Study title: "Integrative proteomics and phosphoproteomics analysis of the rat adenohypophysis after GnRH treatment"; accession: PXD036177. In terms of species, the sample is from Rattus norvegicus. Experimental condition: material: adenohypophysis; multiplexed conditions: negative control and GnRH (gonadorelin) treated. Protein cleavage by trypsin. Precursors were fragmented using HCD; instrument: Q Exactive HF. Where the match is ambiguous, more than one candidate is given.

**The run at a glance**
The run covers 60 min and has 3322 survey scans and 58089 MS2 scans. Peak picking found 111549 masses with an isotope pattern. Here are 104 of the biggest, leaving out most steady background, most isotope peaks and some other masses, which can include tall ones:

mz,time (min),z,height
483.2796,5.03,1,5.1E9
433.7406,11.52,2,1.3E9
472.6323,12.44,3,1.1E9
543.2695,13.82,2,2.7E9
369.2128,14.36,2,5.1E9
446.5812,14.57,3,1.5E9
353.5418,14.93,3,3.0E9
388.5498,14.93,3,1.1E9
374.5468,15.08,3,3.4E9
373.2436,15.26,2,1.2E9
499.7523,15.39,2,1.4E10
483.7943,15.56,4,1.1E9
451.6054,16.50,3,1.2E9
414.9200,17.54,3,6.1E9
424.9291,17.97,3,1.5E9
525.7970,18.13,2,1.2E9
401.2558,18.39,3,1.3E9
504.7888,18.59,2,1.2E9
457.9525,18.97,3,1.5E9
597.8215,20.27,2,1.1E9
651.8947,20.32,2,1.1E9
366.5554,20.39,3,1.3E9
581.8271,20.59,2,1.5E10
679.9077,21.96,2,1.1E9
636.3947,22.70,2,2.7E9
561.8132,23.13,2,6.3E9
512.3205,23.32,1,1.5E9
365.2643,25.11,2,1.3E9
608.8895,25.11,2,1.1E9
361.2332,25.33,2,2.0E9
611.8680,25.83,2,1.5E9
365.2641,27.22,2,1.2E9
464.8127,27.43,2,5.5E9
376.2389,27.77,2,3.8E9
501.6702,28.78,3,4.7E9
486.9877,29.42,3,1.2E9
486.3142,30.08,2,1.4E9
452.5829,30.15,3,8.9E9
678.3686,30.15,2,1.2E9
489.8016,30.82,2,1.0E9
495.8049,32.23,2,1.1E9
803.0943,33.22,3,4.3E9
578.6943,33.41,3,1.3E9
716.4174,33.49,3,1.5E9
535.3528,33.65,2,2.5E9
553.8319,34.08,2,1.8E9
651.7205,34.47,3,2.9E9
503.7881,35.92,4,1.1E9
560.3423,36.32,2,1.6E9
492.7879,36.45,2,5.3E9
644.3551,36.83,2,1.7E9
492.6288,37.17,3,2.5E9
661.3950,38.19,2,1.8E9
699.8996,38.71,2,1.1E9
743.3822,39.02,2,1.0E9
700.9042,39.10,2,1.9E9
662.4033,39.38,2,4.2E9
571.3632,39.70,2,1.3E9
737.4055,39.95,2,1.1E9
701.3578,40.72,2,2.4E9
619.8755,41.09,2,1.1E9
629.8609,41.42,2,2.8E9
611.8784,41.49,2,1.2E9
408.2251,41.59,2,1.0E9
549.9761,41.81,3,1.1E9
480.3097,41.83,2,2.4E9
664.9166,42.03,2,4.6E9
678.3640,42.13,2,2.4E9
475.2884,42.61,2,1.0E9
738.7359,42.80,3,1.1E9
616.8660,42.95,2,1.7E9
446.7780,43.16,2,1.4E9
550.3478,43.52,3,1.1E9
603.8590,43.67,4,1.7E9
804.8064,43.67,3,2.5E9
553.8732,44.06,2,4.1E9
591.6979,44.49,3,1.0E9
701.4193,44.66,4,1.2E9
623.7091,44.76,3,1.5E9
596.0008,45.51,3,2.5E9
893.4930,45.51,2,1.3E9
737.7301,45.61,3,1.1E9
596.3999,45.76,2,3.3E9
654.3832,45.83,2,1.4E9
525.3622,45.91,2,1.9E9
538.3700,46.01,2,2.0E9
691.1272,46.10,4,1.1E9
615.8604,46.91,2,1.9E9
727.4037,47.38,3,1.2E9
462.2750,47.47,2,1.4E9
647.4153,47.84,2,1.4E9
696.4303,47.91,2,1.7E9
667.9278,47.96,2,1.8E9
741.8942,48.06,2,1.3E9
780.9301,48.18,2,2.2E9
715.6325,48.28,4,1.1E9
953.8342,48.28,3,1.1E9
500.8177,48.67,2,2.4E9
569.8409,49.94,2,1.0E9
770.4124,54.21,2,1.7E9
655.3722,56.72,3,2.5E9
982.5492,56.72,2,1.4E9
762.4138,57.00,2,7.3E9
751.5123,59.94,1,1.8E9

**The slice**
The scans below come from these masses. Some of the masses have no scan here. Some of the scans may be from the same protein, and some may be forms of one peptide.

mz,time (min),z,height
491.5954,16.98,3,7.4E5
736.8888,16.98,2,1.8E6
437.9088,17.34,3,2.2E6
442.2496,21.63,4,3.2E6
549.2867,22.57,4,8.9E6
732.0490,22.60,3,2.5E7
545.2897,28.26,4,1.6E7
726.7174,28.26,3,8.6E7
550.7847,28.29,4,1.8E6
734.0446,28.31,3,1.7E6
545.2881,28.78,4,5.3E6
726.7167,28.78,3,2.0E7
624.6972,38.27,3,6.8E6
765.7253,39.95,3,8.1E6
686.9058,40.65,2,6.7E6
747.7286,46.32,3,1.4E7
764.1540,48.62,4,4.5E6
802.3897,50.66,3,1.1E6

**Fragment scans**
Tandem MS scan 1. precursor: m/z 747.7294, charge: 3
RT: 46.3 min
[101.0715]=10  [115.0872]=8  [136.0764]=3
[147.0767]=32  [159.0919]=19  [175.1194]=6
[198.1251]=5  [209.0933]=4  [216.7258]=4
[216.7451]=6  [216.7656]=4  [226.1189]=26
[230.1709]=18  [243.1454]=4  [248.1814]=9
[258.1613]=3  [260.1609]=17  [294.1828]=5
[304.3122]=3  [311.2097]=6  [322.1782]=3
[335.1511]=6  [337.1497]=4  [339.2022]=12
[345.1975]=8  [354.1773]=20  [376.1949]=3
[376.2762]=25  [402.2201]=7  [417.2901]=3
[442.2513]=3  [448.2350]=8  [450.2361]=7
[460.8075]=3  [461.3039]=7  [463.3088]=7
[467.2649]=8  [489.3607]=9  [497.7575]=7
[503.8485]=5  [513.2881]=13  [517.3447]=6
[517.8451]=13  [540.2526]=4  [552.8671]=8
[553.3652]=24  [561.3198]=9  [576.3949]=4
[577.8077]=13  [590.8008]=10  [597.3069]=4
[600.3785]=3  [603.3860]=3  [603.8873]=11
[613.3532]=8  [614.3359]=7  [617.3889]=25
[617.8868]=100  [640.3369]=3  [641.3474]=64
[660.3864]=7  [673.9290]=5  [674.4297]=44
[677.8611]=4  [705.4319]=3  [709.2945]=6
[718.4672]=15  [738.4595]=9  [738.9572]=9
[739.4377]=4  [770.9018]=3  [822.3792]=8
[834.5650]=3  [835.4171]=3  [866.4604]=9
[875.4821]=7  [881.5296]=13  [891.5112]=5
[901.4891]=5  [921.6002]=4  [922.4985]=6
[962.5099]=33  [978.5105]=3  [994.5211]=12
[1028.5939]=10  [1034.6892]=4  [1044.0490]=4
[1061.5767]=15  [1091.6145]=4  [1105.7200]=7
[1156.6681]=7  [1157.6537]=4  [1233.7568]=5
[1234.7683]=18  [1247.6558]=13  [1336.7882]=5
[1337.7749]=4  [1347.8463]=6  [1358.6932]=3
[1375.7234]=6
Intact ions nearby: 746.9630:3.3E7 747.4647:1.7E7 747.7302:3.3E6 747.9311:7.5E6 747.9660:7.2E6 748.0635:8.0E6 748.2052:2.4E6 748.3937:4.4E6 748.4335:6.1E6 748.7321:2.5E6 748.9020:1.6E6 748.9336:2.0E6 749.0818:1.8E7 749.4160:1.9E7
Ion assignments:
175.1194 → y1
335.1511 → y2
448.2350 → y3
561.3198 → y4
660.3864 → y5
875.4821 → y7
962.5099 → y8
1061.5767 → y9
1247.6558 → y10
1375.7234 → y11
345.1975 → b1
442.2513 → b2
513.2881 → b3
641.3474 → b4
866.4604 → b6
994.5211 → b7
1358.6932 → y11-NH3
613.3532 → a4
354.1773 → internal-QPQ
101.0715 → imm(Q)
159.0919 → imm(W)
230.1709 → tag ion
Assignment: (tmt)-DPAQPQQWVSSQVLLC(cam)R
Confidence: almost certain, 99%
Competing matches: none in contention

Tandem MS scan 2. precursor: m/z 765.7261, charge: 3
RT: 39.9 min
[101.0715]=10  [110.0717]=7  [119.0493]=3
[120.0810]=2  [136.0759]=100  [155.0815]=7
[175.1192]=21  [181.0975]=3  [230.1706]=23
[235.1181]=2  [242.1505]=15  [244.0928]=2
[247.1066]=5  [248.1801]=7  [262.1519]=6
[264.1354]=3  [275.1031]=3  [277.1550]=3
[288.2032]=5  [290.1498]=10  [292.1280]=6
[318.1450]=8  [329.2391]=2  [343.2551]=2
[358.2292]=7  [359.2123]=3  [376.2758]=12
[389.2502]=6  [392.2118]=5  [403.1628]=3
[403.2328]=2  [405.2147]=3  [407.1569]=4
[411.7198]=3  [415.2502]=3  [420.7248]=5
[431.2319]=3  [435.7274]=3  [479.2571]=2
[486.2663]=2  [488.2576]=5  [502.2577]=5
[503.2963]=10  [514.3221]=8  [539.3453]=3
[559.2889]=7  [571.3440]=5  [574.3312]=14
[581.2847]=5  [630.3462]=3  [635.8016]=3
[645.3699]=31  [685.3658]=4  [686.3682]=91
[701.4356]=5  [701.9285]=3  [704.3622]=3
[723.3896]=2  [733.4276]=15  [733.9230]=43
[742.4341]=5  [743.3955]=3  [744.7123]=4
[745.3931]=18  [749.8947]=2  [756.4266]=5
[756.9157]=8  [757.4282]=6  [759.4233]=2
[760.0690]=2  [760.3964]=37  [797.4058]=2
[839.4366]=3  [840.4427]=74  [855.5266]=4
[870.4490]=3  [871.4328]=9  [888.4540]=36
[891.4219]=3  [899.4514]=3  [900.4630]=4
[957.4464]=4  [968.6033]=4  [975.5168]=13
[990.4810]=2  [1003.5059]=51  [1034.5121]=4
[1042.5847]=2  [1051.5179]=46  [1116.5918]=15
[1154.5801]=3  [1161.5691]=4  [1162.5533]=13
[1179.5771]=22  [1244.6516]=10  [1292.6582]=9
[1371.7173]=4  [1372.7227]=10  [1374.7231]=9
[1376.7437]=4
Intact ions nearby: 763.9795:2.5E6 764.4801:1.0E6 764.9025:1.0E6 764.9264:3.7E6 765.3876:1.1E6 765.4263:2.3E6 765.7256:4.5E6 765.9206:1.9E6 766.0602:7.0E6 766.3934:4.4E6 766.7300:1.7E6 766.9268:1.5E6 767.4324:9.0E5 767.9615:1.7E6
Ion assignments:
175.1192 → y1
288.2032 → y2
389.2502 → y3
503.2963 → y4
574.3312 → y5
645.3699 → y6
760.3964 → y7
888.4540 → y8
1051.5179 → y9
1179.5771 → y10
1292.6582 → y11
891.4219 → y16++
358.2292 → b1
415.2502 → b2
514.3221 → b3
571.3440 → b4
686.3682 → b5
840.4427 → b7
1003.5059 → b8
1116.5918 → b9
1244.6516 → b10
486.2663 → y4-NH3
870.4490 → y8-H2O
871.4328 → y8-NH3
435.7274 → y8-H2O++
1161.5691 → y10-H2O
1162.5533 → y10-NH3
581.2847 → y10-H2O++
975.5168 → a8
155.0815 → internal-PG
242.1505 → internal-LQ
244.0928 → internal-QD
264.1354 → internal-QY-CO
277.1550 → internal-YL
292.1280 → internal-QY
318.1450 → internal-PGY
405.2147 → internal-YLQ
407.1569 → internal-YQD
431.2319 → internal-PGYL
559.2889 → internal-PGYLQ
101.0715 → imm(Q)
136.0759 → imm(Y)
230.1706 → tag ion
Assignment: (tmt)-QGVGDPGYLQYQDAANTLR
Confidence: almost certain, 99%
Competing matches: none in contention

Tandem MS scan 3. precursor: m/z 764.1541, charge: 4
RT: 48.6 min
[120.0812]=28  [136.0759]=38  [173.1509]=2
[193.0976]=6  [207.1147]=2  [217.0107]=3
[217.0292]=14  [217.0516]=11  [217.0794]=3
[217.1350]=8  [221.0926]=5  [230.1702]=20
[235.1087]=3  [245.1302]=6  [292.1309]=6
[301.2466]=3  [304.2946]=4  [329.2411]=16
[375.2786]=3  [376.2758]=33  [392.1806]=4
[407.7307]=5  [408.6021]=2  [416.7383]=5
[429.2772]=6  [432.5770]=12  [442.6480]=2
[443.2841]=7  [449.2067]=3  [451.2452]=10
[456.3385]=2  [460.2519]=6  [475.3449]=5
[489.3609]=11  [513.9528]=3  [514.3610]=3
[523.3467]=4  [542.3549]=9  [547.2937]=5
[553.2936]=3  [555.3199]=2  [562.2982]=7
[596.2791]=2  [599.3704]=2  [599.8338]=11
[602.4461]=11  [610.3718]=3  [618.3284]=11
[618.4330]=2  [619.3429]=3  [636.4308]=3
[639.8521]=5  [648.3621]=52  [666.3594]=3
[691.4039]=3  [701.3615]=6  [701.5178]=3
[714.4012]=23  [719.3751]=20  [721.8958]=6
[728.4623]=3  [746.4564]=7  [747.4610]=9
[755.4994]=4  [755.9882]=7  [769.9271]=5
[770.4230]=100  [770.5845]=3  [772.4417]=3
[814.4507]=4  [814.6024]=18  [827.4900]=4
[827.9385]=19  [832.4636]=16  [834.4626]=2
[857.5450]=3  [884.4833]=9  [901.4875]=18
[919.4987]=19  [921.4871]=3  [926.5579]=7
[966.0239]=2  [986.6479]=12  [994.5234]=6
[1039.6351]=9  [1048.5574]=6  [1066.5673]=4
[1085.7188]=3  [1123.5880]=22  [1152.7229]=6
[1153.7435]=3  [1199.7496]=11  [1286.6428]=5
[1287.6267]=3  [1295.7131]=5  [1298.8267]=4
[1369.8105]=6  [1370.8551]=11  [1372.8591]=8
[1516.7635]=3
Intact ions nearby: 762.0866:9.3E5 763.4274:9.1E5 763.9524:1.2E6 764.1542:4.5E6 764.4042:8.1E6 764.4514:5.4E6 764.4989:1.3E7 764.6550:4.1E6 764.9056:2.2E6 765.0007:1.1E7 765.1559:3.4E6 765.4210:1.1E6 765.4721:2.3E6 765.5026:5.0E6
Ion assignments:
376.2758 → y1
475.3449 → y2
857.5450 → y5
429.2772 → y5++
599.8338 → y8++
1295.7131 → y9
648.3621 → y9++
432.5770 → y9+++
721.8958 → y10++
770.4230 → y11++
513.9528 → y11+++
827.9385 → y12++
884.4833 → y13++
966.0239 → y14++
994.5234 → y15++
547.2937 → b3
618.3284 → b4
719.3751 → b5
832.4636 → b6
919.4987 → b7
1066.5673 → b8
1123.5880 → b9
1286.6428 → b10
639.8521 → y9-NH3++
701.3615 → b5-H2O
814.4507 → b6-H2O
901.4875 → b7-H2O
1048.5574 → b8-H2O
193.0976 → internal-GY-CO
207.1147 → internal-SF-CO
217.1350 → internal-PF-CO
221.0926 → internal-GY
235.1087 → internal-SF
245.1302 → internal-PF
292.1309 → internal-SFG
392.1806 → internal-YLD
449.2067 → internal-GYLD
120.0812 → imm(F)
136.0759 → imm(Y)
230.1702 → tag ion
Assignment: (tmt)-STEATLSFGYLDPFPPEDRPEVK(tmt)
Confidence: almost certain, 99%
Competing matches: none in contention
Probable second peptide in the scan: (tmt)-VNVGDIVIIK(tmt) [z=2] - b2 443.2841, y2 489.3609, b3 542.3549, b4 599.3704, y3 602.4461, y4 701.5178, b5 714.4012, y5 814.6024, b6 827.4900, b7 926.5579, y7 986.6479, b8 1039.6351, y8 1085.7188, b9 1152.7229

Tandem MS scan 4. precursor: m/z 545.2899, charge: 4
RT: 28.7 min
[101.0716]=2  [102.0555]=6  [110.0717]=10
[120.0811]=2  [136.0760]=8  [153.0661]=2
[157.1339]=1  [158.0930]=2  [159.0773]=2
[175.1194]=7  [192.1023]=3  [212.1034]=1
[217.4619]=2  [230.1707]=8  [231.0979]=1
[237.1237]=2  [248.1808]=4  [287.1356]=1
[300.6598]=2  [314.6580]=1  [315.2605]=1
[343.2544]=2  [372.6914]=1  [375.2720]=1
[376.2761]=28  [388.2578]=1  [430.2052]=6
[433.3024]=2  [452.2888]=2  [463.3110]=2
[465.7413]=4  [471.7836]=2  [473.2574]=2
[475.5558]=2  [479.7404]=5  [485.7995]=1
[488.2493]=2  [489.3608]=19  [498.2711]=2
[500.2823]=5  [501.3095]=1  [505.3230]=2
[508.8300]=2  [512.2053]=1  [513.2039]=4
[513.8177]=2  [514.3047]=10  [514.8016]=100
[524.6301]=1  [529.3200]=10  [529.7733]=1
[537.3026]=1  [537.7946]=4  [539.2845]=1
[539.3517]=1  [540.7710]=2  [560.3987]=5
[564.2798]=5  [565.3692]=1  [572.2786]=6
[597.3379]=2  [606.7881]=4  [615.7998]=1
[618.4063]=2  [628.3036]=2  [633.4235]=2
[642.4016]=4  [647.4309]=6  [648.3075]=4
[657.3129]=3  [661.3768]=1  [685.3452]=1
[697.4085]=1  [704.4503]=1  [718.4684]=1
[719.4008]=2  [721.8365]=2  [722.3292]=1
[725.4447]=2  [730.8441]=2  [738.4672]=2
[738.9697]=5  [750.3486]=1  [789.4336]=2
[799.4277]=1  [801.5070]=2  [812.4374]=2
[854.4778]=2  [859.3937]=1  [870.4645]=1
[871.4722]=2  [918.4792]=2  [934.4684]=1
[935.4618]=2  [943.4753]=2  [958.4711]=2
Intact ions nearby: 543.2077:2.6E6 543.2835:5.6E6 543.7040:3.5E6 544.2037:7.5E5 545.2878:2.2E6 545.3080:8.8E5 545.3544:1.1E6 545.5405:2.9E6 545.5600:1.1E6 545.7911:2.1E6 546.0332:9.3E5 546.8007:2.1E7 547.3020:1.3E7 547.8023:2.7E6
Ion assignments:
376.2761 → y1
489.3608 → y2
560.3987 → y3
647.4309 → y4
718.4684 → y5
498.2711 → b2
597.3379 → b3
372.6914 → b4++
430.2052 → b5++
958.4711 → b6
479.7404 → b6++
572.2786 → b8++
615.7998 → b9++
730.8441 → b11++
606.7881 → b9-H2O++
657.3129 → b10-H2O++
721.8365 → b11-H2O++
722.3292 → b11-NH3++
101.0716 → imm(Q)
102.0555 → imm(E)
110.0717 → imm(H)
230.1707 → tag ion
Assignment: (tmt)-MHVM(ox)DVQGSTEASAIK(tmt)
Confidence: almost certain, 98%
Competing matches: none in contention

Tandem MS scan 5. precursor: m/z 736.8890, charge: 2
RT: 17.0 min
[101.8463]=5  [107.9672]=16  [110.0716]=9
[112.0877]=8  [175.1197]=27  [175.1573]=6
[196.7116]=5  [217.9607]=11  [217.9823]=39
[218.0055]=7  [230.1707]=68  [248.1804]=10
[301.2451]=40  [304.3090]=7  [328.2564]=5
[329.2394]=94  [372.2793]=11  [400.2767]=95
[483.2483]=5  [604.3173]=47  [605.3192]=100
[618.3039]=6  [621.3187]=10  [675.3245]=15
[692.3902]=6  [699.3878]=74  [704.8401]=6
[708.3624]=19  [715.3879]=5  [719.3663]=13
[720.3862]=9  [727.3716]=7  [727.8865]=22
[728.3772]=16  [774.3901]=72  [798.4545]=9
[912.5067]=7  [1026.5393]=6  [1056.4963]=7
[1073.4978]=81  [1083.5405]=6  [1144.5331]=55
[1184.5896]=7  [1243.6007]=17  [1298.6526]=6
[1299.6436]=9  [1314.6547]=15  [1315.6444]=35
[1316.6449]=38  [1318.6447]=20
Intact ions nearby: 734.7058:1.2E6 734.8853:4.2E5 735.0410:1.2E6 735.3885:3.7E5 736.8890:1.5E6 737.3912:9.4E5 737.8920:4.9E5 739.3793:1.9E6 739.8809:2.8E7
Ion assignments:
175.1197 → y1
618.3039 → y7
675.3245 → y8
774.3901 → y9
1073.4978 → y12
1144.5331 → y13
329.2394 → b1
400.2767 → b2
699.3878 → b5
798.4545 → b6
912.5067 → b8
1026.5393 → b10
1184.5896 → b12
1298.6526 → b13
301.2451 → a1
372.2793 → a2
727.8865 → precursor-H2O++
728.3772 → precursor-NH3++
112.0877 → imm(R-NH3)
230.1707 → tag ion
Assignment: (tmt)-VAPSDVGGGGGTNR
Confidence: almost certain, 99%
Competing matches: none in contention

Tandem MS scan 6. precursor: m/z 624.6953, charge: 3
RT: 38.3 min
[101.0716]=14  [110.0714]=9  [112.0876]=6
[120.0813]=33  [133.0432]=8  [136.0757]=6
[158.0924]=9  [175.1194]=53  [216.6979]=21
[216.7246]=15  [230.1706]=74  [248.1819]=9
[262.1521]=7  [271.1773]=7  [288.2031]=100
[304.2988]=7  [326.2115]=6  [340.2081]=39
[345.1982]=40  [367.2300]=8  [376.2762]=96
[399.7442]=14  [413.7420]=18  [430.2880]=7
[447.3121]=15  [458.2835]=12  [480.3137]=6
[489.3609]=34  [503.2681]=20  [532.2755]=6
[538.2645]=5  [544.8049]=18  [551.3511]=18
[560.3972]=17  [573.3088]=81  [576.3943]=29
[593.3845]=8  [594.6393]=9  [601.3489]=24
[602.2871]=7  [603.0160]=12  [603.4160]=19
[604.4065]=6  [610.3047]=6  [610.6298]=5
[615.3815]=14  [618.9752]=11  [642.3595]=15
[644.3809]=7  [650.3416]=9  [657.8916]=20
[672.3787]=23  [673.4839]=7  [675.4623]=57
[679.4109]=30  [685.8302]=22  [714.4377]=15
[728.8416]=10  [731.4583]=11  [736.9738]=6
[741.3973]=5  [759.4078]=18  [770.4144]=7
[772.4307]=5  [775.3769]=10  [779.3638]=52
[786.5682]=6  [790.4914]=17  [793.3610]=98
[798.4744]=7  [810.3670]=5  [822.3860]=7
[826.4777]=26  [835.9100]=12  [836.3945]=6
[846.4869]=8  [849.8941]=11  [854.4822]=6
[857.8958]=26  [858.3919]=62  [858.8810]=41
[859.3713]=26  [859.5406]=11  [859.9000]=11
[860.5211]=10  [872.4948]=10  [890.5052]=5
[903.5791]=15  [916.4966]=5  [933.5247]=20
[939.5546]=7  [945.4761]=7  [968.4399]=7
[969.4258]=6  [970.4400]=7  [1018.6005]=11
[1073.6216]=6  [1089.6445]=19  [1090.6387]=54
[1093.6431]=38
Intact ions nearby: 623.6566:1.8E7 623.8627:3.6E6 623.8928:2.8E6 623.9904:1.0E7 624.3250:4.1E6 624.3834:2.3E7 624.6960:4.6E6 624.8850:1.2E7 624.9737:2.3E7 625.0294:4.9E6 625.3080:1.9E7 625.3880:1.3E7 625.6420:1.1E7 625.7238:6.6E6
Ion assignments:
376.2762 → y1
489.3609 → y2
731.4583 → y4
846.4869 → y5
933.5247 → y6
367.2300 → b1
480.3137 → b2
551.3511 → b3
679.4109 → b4
340.2081 → b4++
826.4777 → b5
413.7420 → b5++
939.5546 → b6
714.4377 → y4-NH3
916.4966 → y6-NH3
101.0716 → imm(Q)
110.0714 → imm(H)
120.0813 → imm(F)
230.1706 → tag ion
Assignment: (tmt)-HLAQFISDQNIK(tmt)
Confidence: almost certain, 99%
Competing matches: none in contention
Probable second peptide in the scan: (tmt)-DLDVSIK(tmt) [z=2] - b2 458.2835, b3 573.3088, y3 576.3943, b4 672.3787, y4 675.4623, b5 759.4078, y5 790.4914, b6 872.4948

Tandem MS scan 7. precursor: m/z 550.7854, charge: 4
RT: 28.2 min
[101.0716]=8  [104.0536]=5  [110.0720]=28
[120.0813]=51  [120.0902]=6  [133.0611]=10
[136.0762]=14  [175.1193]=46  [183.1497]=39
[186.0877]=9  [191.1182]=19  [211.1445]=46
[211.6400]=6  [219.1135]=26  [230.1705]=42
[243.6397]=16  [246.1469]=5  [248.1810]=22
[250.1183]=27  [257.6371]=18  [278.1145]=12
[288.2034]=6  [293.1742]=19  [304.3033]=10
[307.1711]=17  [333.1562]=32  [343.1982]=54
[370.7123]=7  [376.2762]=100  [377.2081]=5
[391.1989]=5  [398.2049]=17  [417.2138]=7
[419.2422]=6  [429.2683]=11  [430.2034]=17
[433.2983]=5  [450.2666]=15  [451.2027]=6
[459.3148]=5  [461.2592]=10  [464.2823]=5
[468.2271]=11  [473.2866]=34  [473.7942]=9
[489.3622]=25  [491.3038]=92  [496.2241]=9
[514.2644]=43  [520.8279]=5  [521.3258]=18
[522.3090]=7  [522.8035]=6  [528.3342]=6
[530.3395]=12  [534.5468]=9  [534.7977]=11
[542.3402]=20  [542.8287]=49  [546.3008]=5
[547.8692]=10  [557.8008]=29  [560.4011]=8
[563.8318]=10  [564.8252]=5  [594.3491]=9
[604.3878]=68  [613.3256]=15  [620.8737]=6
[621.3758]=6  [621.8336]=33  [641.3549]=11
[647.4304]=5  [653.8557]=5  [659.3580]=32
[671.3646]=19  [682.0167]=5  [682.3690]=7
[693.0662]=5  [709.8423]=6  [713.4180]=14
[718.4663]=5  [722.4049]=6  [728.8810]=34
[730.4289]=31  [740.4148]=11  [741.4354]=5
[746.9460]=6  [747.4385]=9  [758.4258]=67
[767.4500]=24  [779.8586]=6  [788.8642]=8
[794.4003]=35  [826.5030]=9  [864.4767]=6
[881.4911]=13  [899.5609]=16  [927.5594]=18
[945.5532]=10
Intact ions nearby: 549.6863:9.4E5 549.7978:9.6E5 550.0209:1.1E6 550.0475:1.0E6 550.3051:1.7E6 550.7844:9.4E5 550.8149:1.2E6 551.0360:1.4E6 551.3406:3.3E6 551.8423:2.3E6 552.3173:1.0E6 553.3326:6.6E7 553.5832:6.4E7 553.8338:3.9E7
Relative to scan 4, the neutral mass is about 21.98 Da heavier. Recurring here: scan 4's b5++, y1, y2, y3, y4 and y5.
Ion assignments:
376.2762 → y1
489.3622 → y2
560.4011 → y3
647.4304 → y4
718.4663 → y5
557.8008 → y9++
621.8336 → y10++
671.3646 → y11++
728.8810 → y12++
794.4003 → y13++
377.2081 → b1
514.2644 → b2
257.6371 → b2++
613.3256 → b3
307.1711 → b3++
430.2034 → b5++
450.2666 → b2-CH4SO
343.1982 → internal-ASAI
101.0716 → imm(Q)
104.0536 → imm(M)
110.0720 → imm(H)
230.1705 → tag ion
Assignment: (tmt)-M(ox)HVMDVQGSTEASAIK(tmt) with a sodium ion in place of a proton (+21.982 Da); the site is not settled
Confidence: highly likely, 90%
Competing matches: none in contention

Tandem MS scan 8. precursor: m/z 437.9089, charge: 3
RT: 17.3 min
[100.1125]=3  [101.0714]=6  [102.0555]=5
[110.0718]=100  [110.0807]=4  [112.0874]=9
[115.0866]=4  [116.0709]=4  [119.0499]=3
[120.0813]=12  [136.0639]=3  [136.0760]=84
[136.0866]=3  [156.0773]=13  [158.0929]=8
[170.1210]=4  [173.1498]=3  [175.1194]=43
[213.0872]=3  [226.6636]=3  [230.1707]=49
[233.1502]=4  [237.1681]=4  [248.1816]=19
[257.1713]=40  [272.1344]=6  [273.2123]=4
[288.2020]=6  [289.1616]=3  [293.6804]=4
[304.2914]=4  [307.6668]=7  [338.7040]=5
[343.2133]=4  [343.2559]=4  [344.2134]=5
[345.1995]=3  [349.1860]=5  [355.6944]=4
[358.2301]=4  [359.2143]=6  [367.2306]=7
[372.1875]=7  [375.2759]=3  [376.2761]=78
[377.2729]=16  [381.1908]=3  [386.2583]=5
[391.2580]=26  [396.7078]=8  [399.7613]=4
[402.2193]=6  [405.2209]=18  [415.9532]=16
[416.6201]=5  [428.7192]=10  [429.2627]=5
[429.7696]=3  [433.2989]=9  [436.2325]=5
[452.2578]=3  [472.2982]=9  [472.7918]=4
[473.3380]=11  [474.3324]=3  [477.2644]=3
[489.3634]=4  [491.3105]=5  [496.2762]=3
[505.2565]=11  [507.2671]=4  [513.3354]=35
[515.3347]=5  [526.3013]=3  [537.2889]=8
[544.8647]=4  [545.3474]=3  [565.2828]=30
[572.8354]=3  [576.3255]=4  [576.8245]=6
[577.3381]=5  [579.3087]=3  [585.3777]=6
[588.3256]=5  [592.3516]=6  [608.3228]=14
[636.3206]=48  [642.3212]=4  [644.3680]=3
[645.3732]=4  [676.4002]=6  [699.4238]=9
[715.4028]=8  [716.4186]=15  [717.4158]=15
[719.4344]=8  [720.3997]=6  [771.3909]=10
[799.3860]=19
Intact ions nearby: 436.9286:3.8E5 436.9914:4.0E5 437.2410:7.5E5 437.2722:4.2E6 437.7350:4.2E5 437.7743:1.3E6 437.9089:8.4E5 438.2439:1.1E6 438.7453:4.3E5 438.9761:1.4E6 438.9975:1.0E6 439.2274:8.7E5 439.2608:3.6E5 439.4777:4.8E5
Ion assignments:
376.2761 → y1
513.3354 → y2
257.1713 → y2++
676.4002 → y3
338.7040 → y3++
345.1995 → b1
402.2193 → b2
565.2828 → b3
636.3206 → b4
799.3860 → b5
537.2889 → a3
608.3228 → a4
771.3909 → a5
110.0718 → imm(H)
136.0760 → imm(Y)
230.1707 → tag ion
Assignment: (tmt)-N(deam)GYAYHK(tmt)
Confidence: highly likely, 90%
Competing matches: none in contention

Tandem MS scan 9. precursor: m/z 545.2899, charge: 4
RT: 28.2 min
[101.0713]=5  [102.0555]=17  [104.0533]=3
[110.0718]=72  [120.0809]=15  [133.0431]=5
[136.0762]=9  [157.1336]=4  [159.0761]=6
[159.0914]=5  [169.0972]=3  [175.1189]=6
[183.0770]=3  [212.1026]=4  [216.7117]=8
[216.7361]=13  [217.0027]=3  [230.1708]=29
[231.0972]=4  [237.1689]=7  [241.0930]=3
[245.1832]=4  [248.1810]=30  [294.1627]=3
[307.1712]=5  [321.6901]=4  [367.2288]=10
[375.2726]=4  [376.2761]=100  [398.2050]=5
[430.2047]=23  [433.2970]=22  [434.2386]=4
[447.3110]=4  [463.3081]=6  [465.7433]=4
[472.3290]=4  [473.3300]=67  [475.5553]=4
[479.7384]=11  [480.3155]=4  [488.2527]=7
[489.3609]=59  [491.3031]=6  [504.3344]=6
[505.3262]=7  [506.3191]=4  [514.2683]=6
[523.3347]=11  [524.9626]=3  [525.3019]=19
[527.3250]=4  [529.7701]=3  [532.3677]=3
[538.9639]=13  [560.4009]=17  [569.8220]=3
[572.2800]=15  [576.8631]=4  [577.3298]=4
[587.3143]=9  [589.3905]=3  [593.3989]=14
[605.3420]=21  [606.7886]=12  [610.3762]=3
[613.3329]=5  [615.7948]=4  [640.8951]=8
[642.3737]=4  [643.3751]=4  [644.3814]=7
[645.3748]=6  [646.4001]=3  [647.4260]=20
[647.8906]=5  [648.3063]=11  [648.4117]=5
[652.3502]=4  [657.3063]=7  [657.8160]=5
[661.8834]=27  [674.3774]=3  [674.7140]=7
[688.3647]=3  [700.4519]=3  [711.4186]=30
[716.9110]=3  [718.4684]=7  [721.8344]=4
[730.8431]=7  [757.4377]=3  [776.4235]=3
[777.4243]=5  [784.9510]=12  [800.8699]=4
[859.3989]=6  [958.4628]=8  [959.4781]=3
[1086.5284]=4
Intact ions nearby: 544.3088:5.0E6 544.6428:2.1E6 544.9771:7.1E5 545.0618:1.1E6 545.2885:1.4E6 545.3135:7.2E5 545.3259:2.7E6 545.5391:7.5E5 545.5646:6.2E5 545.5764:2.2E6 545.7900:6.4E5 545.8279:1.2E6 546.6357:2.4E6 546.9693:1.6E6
The same precursor as scan 4. A modification may sit on another residue here, which would move the fragments between the two sites. Recurring here: scan 4's b8++, b9++, b11++, y1, y2, y3, y4 and y5.
Ion assignments:
376.2761 → y1
489.3609 → y2
245.1832 → y2++
560.4009 → y3
647.4260 → y4
718.4684 → y5
514.2683 → b2
613.3329 → b3
307.1712 → b3++
859.3989 → b5
430.2047 → b5++
958.4628 → b6
479.7384 → b6++
1086.5284 → b7
572.2800 → b8++
615.7948 → b9++
730.8431 → b11++
472.3290 → y2-NH3
700.4519 → y5-H2O
606.7886 → b9-H2O++
657.3063 → b10-H2O++
721.8344 → b11-H2O++
800.8699 → b13-H2O++
101.0713 → imm(Q)
102.0555 → imm(E)
104.0533 → imm(M)
110.0718 → imm(H)
230.1708 → tag ion
Assignment: (tmt)-M(ox)HVMDVQGSTEASAIK(tmt)
Confidence: almost certain, 99%
Competing matches: none in contention

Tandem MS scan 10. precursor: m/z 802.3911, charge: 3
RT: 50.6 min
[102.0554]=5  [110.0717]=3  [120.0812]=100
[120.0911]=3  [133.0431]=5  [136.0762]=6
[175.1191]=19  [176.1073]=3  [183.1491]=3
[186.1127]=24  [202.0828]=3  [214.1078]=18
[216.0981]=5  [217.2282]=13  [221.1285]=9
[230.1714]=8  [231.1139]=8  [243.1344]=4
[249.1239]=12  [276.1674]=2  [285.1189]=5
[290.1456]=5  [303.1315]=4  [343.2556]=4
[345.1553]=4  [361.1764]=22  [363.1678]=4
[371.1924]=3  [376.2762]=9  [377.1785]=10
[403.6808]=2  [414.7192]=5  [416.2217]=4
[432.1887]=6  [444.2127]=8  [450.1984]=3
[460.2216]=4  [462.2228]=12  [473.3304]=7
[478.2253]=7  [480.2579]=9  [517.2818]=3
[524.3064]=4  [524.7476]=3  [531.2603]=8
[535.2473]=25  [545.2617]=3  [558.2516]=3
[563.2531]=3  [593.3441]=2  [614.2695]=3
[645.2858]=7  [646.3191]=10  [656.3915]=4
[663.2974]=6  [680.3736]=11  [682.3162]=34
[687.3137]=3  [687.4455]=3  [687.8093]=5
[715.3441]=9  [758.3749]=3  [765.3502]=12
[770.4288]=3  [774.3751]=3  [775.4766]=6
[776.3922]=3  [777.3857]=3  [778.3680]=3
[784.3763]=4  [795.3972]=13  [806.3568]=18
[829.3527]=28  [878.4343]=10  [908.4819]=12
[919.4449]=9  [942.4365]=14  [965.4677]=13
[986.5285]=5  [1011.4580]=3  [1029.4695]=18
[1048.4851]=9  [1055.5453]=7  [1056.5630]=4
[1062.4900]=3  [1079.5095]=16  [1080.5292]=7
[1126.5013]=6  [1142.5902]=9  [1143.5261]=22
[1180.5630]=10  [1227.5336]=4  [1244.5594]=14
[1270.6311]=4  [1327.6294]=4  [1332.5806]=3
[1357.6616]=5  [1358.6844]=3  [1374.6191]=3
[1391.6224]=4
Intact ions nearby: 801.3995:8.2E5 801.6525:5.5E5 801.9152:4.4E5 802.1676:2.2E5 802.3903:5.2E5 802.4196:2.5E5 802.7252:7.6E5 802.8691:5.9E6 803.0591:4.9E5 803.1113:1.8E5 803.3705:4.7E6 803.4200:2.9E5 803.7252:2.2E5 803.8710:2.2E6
Ion assignments:
175.1191 → y1
276.1674 → y2
480.2579 → y4
593.3441 → y5
680.3736 → y6
795.3972 → y7
908.4819 → y8
1055.5453 → y9
1142.5902 → y10
1270.6311 → y12
1357.6616 → y13
517.2818 → b3
646.3191 → b4
806.3568 → b5
919.4449 → b6
1048.4851 → b7
777.3857 → y7-H2O
778.3680 → y7-NH3
1332.5806 → b11-H2O
216.0981 → internal-SGA
303.1315 → internal-SGAS
363.1678 → internal-GASF
102.0554 → imm(E)
120.0812 → imm(F)
133.0431 → imm(C(cam))
230.1714 → tag ion
Assignment: (tmt)-AESEC(cam)LESGASFLDSLGFTR
Confidence: almost certain, 99%
Competing matches: none in contention

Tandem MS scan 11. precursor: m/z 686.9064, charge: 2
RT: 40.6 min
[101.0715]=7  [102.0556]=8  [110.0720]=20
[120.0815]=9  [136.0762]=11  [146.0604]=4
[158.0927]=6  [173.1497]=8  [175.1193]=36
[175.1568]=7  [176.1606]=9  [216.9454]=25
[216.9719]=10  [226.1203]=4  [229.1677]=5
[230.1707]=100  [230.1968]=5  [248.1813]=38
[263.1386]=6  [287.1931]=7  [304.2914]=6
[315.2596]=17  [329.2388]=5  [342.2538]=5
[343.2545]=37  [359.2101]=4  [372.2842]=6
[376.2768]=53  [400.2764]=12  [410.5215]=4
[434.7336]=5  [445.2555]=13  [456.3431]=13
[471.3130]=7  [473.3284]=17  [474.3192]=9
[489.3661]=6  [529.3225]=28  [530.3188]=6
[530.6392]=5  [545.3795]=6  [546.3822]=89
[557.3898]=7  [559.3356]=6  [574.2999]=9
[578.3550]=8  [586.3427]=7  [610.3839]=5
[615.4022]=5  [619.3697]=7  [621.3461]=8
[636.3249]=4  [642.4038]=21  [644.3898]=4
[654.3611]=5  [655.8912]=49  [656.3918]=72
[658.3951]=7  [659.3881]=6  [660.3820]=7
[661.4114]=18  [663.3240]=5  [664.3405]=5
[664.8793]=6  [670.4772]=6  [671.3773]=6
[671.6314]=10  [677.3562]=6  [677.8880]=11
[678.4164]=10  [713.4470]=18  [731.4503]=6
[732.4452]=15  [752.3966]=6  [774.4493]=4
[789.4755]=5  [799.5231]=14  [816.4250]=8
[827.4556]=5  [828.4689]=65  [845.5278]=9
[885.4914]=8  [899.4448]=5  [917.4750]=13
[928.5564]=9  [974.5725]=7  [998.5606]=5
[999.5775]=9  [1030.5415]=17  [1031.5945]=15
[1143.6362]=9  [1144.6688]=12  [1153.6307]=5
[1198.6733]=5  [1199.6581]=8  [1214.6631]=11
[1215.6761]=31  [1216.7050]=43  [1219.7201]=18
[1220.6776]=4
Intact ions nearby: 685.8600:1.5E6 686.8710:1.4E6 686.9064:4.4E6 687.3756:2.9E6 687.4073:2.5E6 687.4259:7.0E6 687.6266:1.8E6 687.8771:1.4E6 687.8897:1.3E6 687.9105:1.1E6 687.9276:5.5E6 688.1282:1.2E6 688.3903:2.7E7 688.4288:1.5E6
Ion assignments:
175.1193 → y1
445.2555 → y4
574.2999 → y5
816.4250 → y7
917.4750 → y8
1030.5415 → y9
343.2545 → b1
456.3431 → b2
557.3898 → b3
670.4772 → b4
799.5231 → b5
928.5564 → b6
999.5775 → b7
1198.6733 → b9
158.0927 → y1-NH3
899.4448 → y8-H2O
315.2596 → a1
677.8880 → precursor-H2O++
101.0715 → imm(Q)
102.0556 → imm(E)
230.1707 → tag ion
Assignment: (tmt)-LLTLEEAQAR
Confidence: almost certain, 99%
Competing matches: none in contention

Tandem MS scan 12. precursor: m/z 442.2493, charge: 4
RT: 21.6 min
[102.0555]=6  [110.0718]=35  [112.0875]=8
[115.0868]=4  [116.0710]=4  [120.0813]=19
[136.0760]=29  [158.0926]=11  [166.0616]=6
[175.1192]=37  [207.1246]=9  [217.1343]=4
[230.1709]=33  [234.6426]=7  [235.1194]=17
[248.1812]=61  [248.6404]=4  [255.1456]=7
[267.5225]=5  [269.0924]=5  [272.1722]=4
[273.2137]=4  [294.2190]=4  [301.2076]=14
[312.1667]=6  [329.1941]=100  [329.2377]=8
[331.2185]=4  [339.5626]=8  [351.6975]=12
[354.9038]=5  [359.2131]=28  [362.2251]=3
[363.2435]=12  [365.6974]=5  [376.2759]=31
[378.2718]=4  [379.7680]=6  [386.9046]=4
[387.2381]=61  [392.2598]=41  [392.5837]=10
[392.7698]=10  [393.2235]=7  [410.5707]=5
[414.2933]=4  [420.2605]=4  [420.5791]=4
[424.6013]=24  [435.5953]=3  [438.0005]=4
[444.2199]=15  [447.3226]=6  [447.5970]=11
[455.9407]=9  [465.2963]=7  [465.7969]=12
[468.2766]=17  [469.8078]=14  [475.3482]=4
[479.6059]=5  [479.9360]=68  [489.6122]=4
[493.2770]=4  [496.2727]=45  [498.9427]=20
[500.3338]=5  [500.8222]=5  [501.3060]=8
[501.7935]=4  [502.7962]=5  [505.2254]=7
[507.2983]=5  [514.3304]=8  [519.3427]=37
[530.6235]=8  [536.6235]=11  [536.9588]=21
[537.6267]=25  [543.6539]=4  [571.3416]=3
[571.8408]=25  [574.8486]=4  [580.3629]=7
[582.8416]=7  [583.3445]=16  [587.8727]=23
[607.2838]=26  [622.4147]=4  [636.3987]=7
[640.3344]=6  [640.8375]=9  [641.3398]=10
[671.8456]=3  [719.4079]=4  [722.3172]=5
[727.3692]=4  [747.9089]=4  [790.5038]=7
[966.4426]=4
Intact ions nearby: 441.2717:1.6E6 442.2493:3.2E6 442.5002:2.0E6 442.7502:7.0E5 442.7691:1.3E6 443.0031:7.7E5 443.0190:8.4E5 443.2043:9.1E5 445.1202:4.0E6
Ion assignments:
175.1192 → y1
272.1722 → y2
329.1941 → y3
444.2199 → y4
607.2838 → y5
722.3172 → y6
966.4426 → y8
294.2190 → b1++
267.5225 → b3+++
387.2381 → b6+++
719.4079 → b8++
479.9360 → b8+++
747.9089 → b9++
498.9427 → b9+++
158.0926 → y1-NH3
255.1456 → y2-NH3
312.1667 → y3-NH3
514.3304 → b5-NH3++
571.3416 → b6-H2O++
571.8408 → b6-NH3++
112.0875 → imm(R-NH3)
120.0813 → imm(F)
136.0760 → imm(Y)
230.1709 → tag ion
Assignment: (tmt)-K(tmt)GRPFDYN(deam)GPR
Confidence: almost certain, 99%
Competing matches: none in contention

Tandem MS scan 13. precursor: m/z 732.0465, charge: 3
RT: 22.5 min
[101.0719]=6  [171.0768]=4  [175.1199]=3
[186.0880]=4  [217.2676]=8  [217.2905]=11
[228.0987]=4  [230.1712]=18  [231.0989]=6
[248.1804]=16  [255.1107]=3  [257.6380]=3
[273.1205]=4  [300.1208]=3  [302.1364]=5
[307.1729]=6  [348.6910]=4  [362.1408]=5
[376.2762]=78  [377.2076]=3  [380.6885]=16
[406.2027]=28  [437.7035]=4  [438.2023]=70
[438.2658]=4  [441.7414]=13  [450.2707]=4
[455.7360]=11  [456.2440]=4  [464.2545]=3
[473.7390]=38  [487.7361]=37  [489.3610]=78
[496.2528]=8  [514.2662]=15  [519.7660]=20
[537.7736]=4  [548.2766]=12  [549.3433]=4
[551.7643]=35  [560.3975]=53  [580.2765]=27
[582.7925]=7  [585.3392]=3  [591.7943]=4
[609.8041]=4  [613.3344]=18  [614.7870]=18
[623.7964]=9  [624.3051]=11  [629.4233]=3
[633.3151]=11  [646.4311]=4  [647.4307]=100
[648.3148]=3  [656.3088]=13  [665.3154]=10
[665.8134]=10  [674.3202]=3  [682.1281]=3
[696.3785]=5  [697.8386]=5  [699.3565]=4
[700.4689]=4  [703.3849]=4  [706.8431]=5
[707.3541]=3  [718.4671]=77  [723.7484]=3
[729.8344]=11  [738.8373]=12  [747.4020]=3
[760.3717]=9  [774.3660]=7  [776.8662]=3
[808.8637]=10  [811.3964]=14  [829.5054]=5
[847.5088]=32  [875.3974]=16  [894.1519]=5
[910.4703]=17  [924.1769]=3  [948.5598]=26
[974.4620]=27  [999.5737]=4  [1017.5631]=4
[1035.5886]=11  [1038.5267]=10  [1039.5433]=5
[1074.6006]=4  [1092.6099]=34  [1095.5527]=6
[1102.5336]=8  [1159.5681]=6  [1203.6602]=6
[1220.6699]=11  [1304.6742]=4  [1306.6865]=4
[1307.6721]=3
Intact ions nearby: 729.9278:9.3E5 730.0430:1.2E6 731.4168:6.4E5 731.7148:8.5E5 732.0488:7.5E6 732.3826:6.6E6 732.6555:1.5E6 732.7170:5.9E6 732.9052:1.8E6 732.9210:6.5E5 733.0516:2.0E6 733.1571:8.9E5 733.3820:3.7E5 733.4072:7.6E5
Against scan 4, this peptide measures about 15.99 Da heavier. The peaks in common include that scan's y1, y2, y3, y4 and y5. Shifted by that mass, divided by the ion's charge: that scan's b2 to 514.2662, b3 to 613.3344, b4++ to 380.6885, b5++ to 438.2023, b6 to 974.4620.
Ion assignments:
376.2762 → y1
489.3610 → y2
560.3975 → y3
647.4307 → y4
718.4671 → y5
847.5088 → y6
948.5598 → y7
1035.5886 → y8
1092.6099 → y9
1220.6699 → y10
377.2076 → b1
514.2662 → b2
257.6380 → b2++
613.3344 → b3
307.1729 → b3++
760.3717 → b4
380.6885 → b4++
875.3974 → b5
438.2023 → b5++
974.4620 → b6
487.7361 → b6++
1102.5336 → b7
551.7643 → b7++
580.2765 → b8++
623.7964 → b9++
674.3202 → b10++
738.8373 → b11++
629.4233 → y4-H2O
829.5054 → y6-H2O
1074.6006 → y9-H2O
450.2707 → b2-CH4SO
496.2528 → b2-H2O
811.3964 → b5-CH4SO
910.4703 → b6-CH4SO
1038.5267 → b7-CH4SO
1095.5527 → b8-CH4SO
614.7870 → b9-H2O++
665.3154 → b10-H2O++
729.8344 → b11-H2O++
808.8637 → b13-H2O++
585.3392 → a3
186.0880 → internal-QG
231.0989 → internal-TE
255.1107 → internal-QGS-H2O
273.1205 → internal-QGS
302.1364 → internal-TEA
362.1408 → internal-VM(ox)D
101.0719 → imm(Q)
230.1712 → tag ion
665.8134 → b10-H2O++ 13C
Assignment: (tmt)-M(ox)HVM(ox)DVQGSTEASAIK(tmt)
Confidence: almost certain, 99%
Competing matches: none in contention

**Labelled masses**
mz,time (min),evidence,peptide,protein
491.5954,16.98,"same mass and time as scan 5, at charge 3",(tmt)-VAPSDVGGGGGTNR,Cntn1
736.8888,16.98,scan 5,(tmt)-VAPSDVGGGGGTNR,Cntn1
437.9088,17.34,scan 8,(tmt)-N(deam)GYAYHK(tmt),Cntn1
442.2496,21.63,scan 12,(tmt)-K(tmt)GRPFDYN(deam)GPR,Pdia4
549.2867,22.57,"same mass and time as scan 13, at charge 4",(tmt)-M(ox)HVM(ox)DVQGSTEASAIK(tmt),Pdia4
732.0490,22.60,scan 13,(tmt)-M(ox)HVM(ox)DVQGSTEASAIK(tmt),Pdia4
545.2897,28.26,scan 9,(tmt)-M(ox)HVMDVQGSTEASAIK(tmt),Pdia4
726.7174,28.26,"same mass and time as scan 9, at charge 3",(tmt)-M(ox)HVMDVQGSTEASAIK(tmt),Pdia4
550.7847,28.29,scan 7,"(tmt)-M(ox)HVMDVQGSTEASAIK(tmt) plus a sodium ion in place of a proton (+21.982 Da), site not determined",Pdia4
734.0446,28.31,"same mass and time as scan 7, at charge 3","(tmt)-M(ox)HVMDVQGSTEASAIK(tmt) and a sodium ion in place of a proton (+21.982 Da), position not fixed by the fragments",Pdia4
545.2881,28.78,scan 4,(tmt)-MHVM(ox)DVQGSTEASAIK(tmt),Pdia4
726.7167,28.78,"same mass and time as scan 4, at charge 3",(tmt)-MHVM(ox)DVQGSTEASAIK(tmt),Pdia4
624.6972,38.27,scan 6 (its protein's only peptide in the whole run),(tmt)-HLAQFISDQNIK(tmt),Pfkfb4 (rests on one peptide)
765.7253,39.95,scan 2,(tmt)-QGVGDPGYLQYQDAANTLR,Pdia4
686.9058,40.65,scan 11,(tmt)-LLTLEEAQAR,Arhgap32
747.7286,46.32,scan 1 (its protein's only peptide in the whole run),(tmt)-DPAQPQQWVSSQVLLC(cam)R,Tmem201 (rests on one peptide)
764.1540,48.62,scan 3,(tmt)-STEATLSFGYLDPFPPEDRPEVK(tmt),Cntn1
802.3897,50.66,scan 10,(tmt)-AESEC(cam)LESGASFLDSLGFTR,Arhgap32

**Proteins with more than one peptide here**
- Scans 2, 4, 7, 9, 12 and 13: 3 peptides of Protein disulfide-isomerase A4 (Pdia4, P38659). These scans cover residues 258-268, 311-329 and 369-384 of its 643 residues.
- Scans 3, 5 and 8: 3 peptides of Contactin-1 (Cntn1, Q63198). These scans cover residues 125-147, 367-373 and 710-723 of its 1021 residues.
- Scans 10 and 11: 2 peptides of Rho GTPase activating protein 32 (Arhgap32, A0ABK0LN08). These scans cover residues 622-631 and 832-851 of its 2112 residues.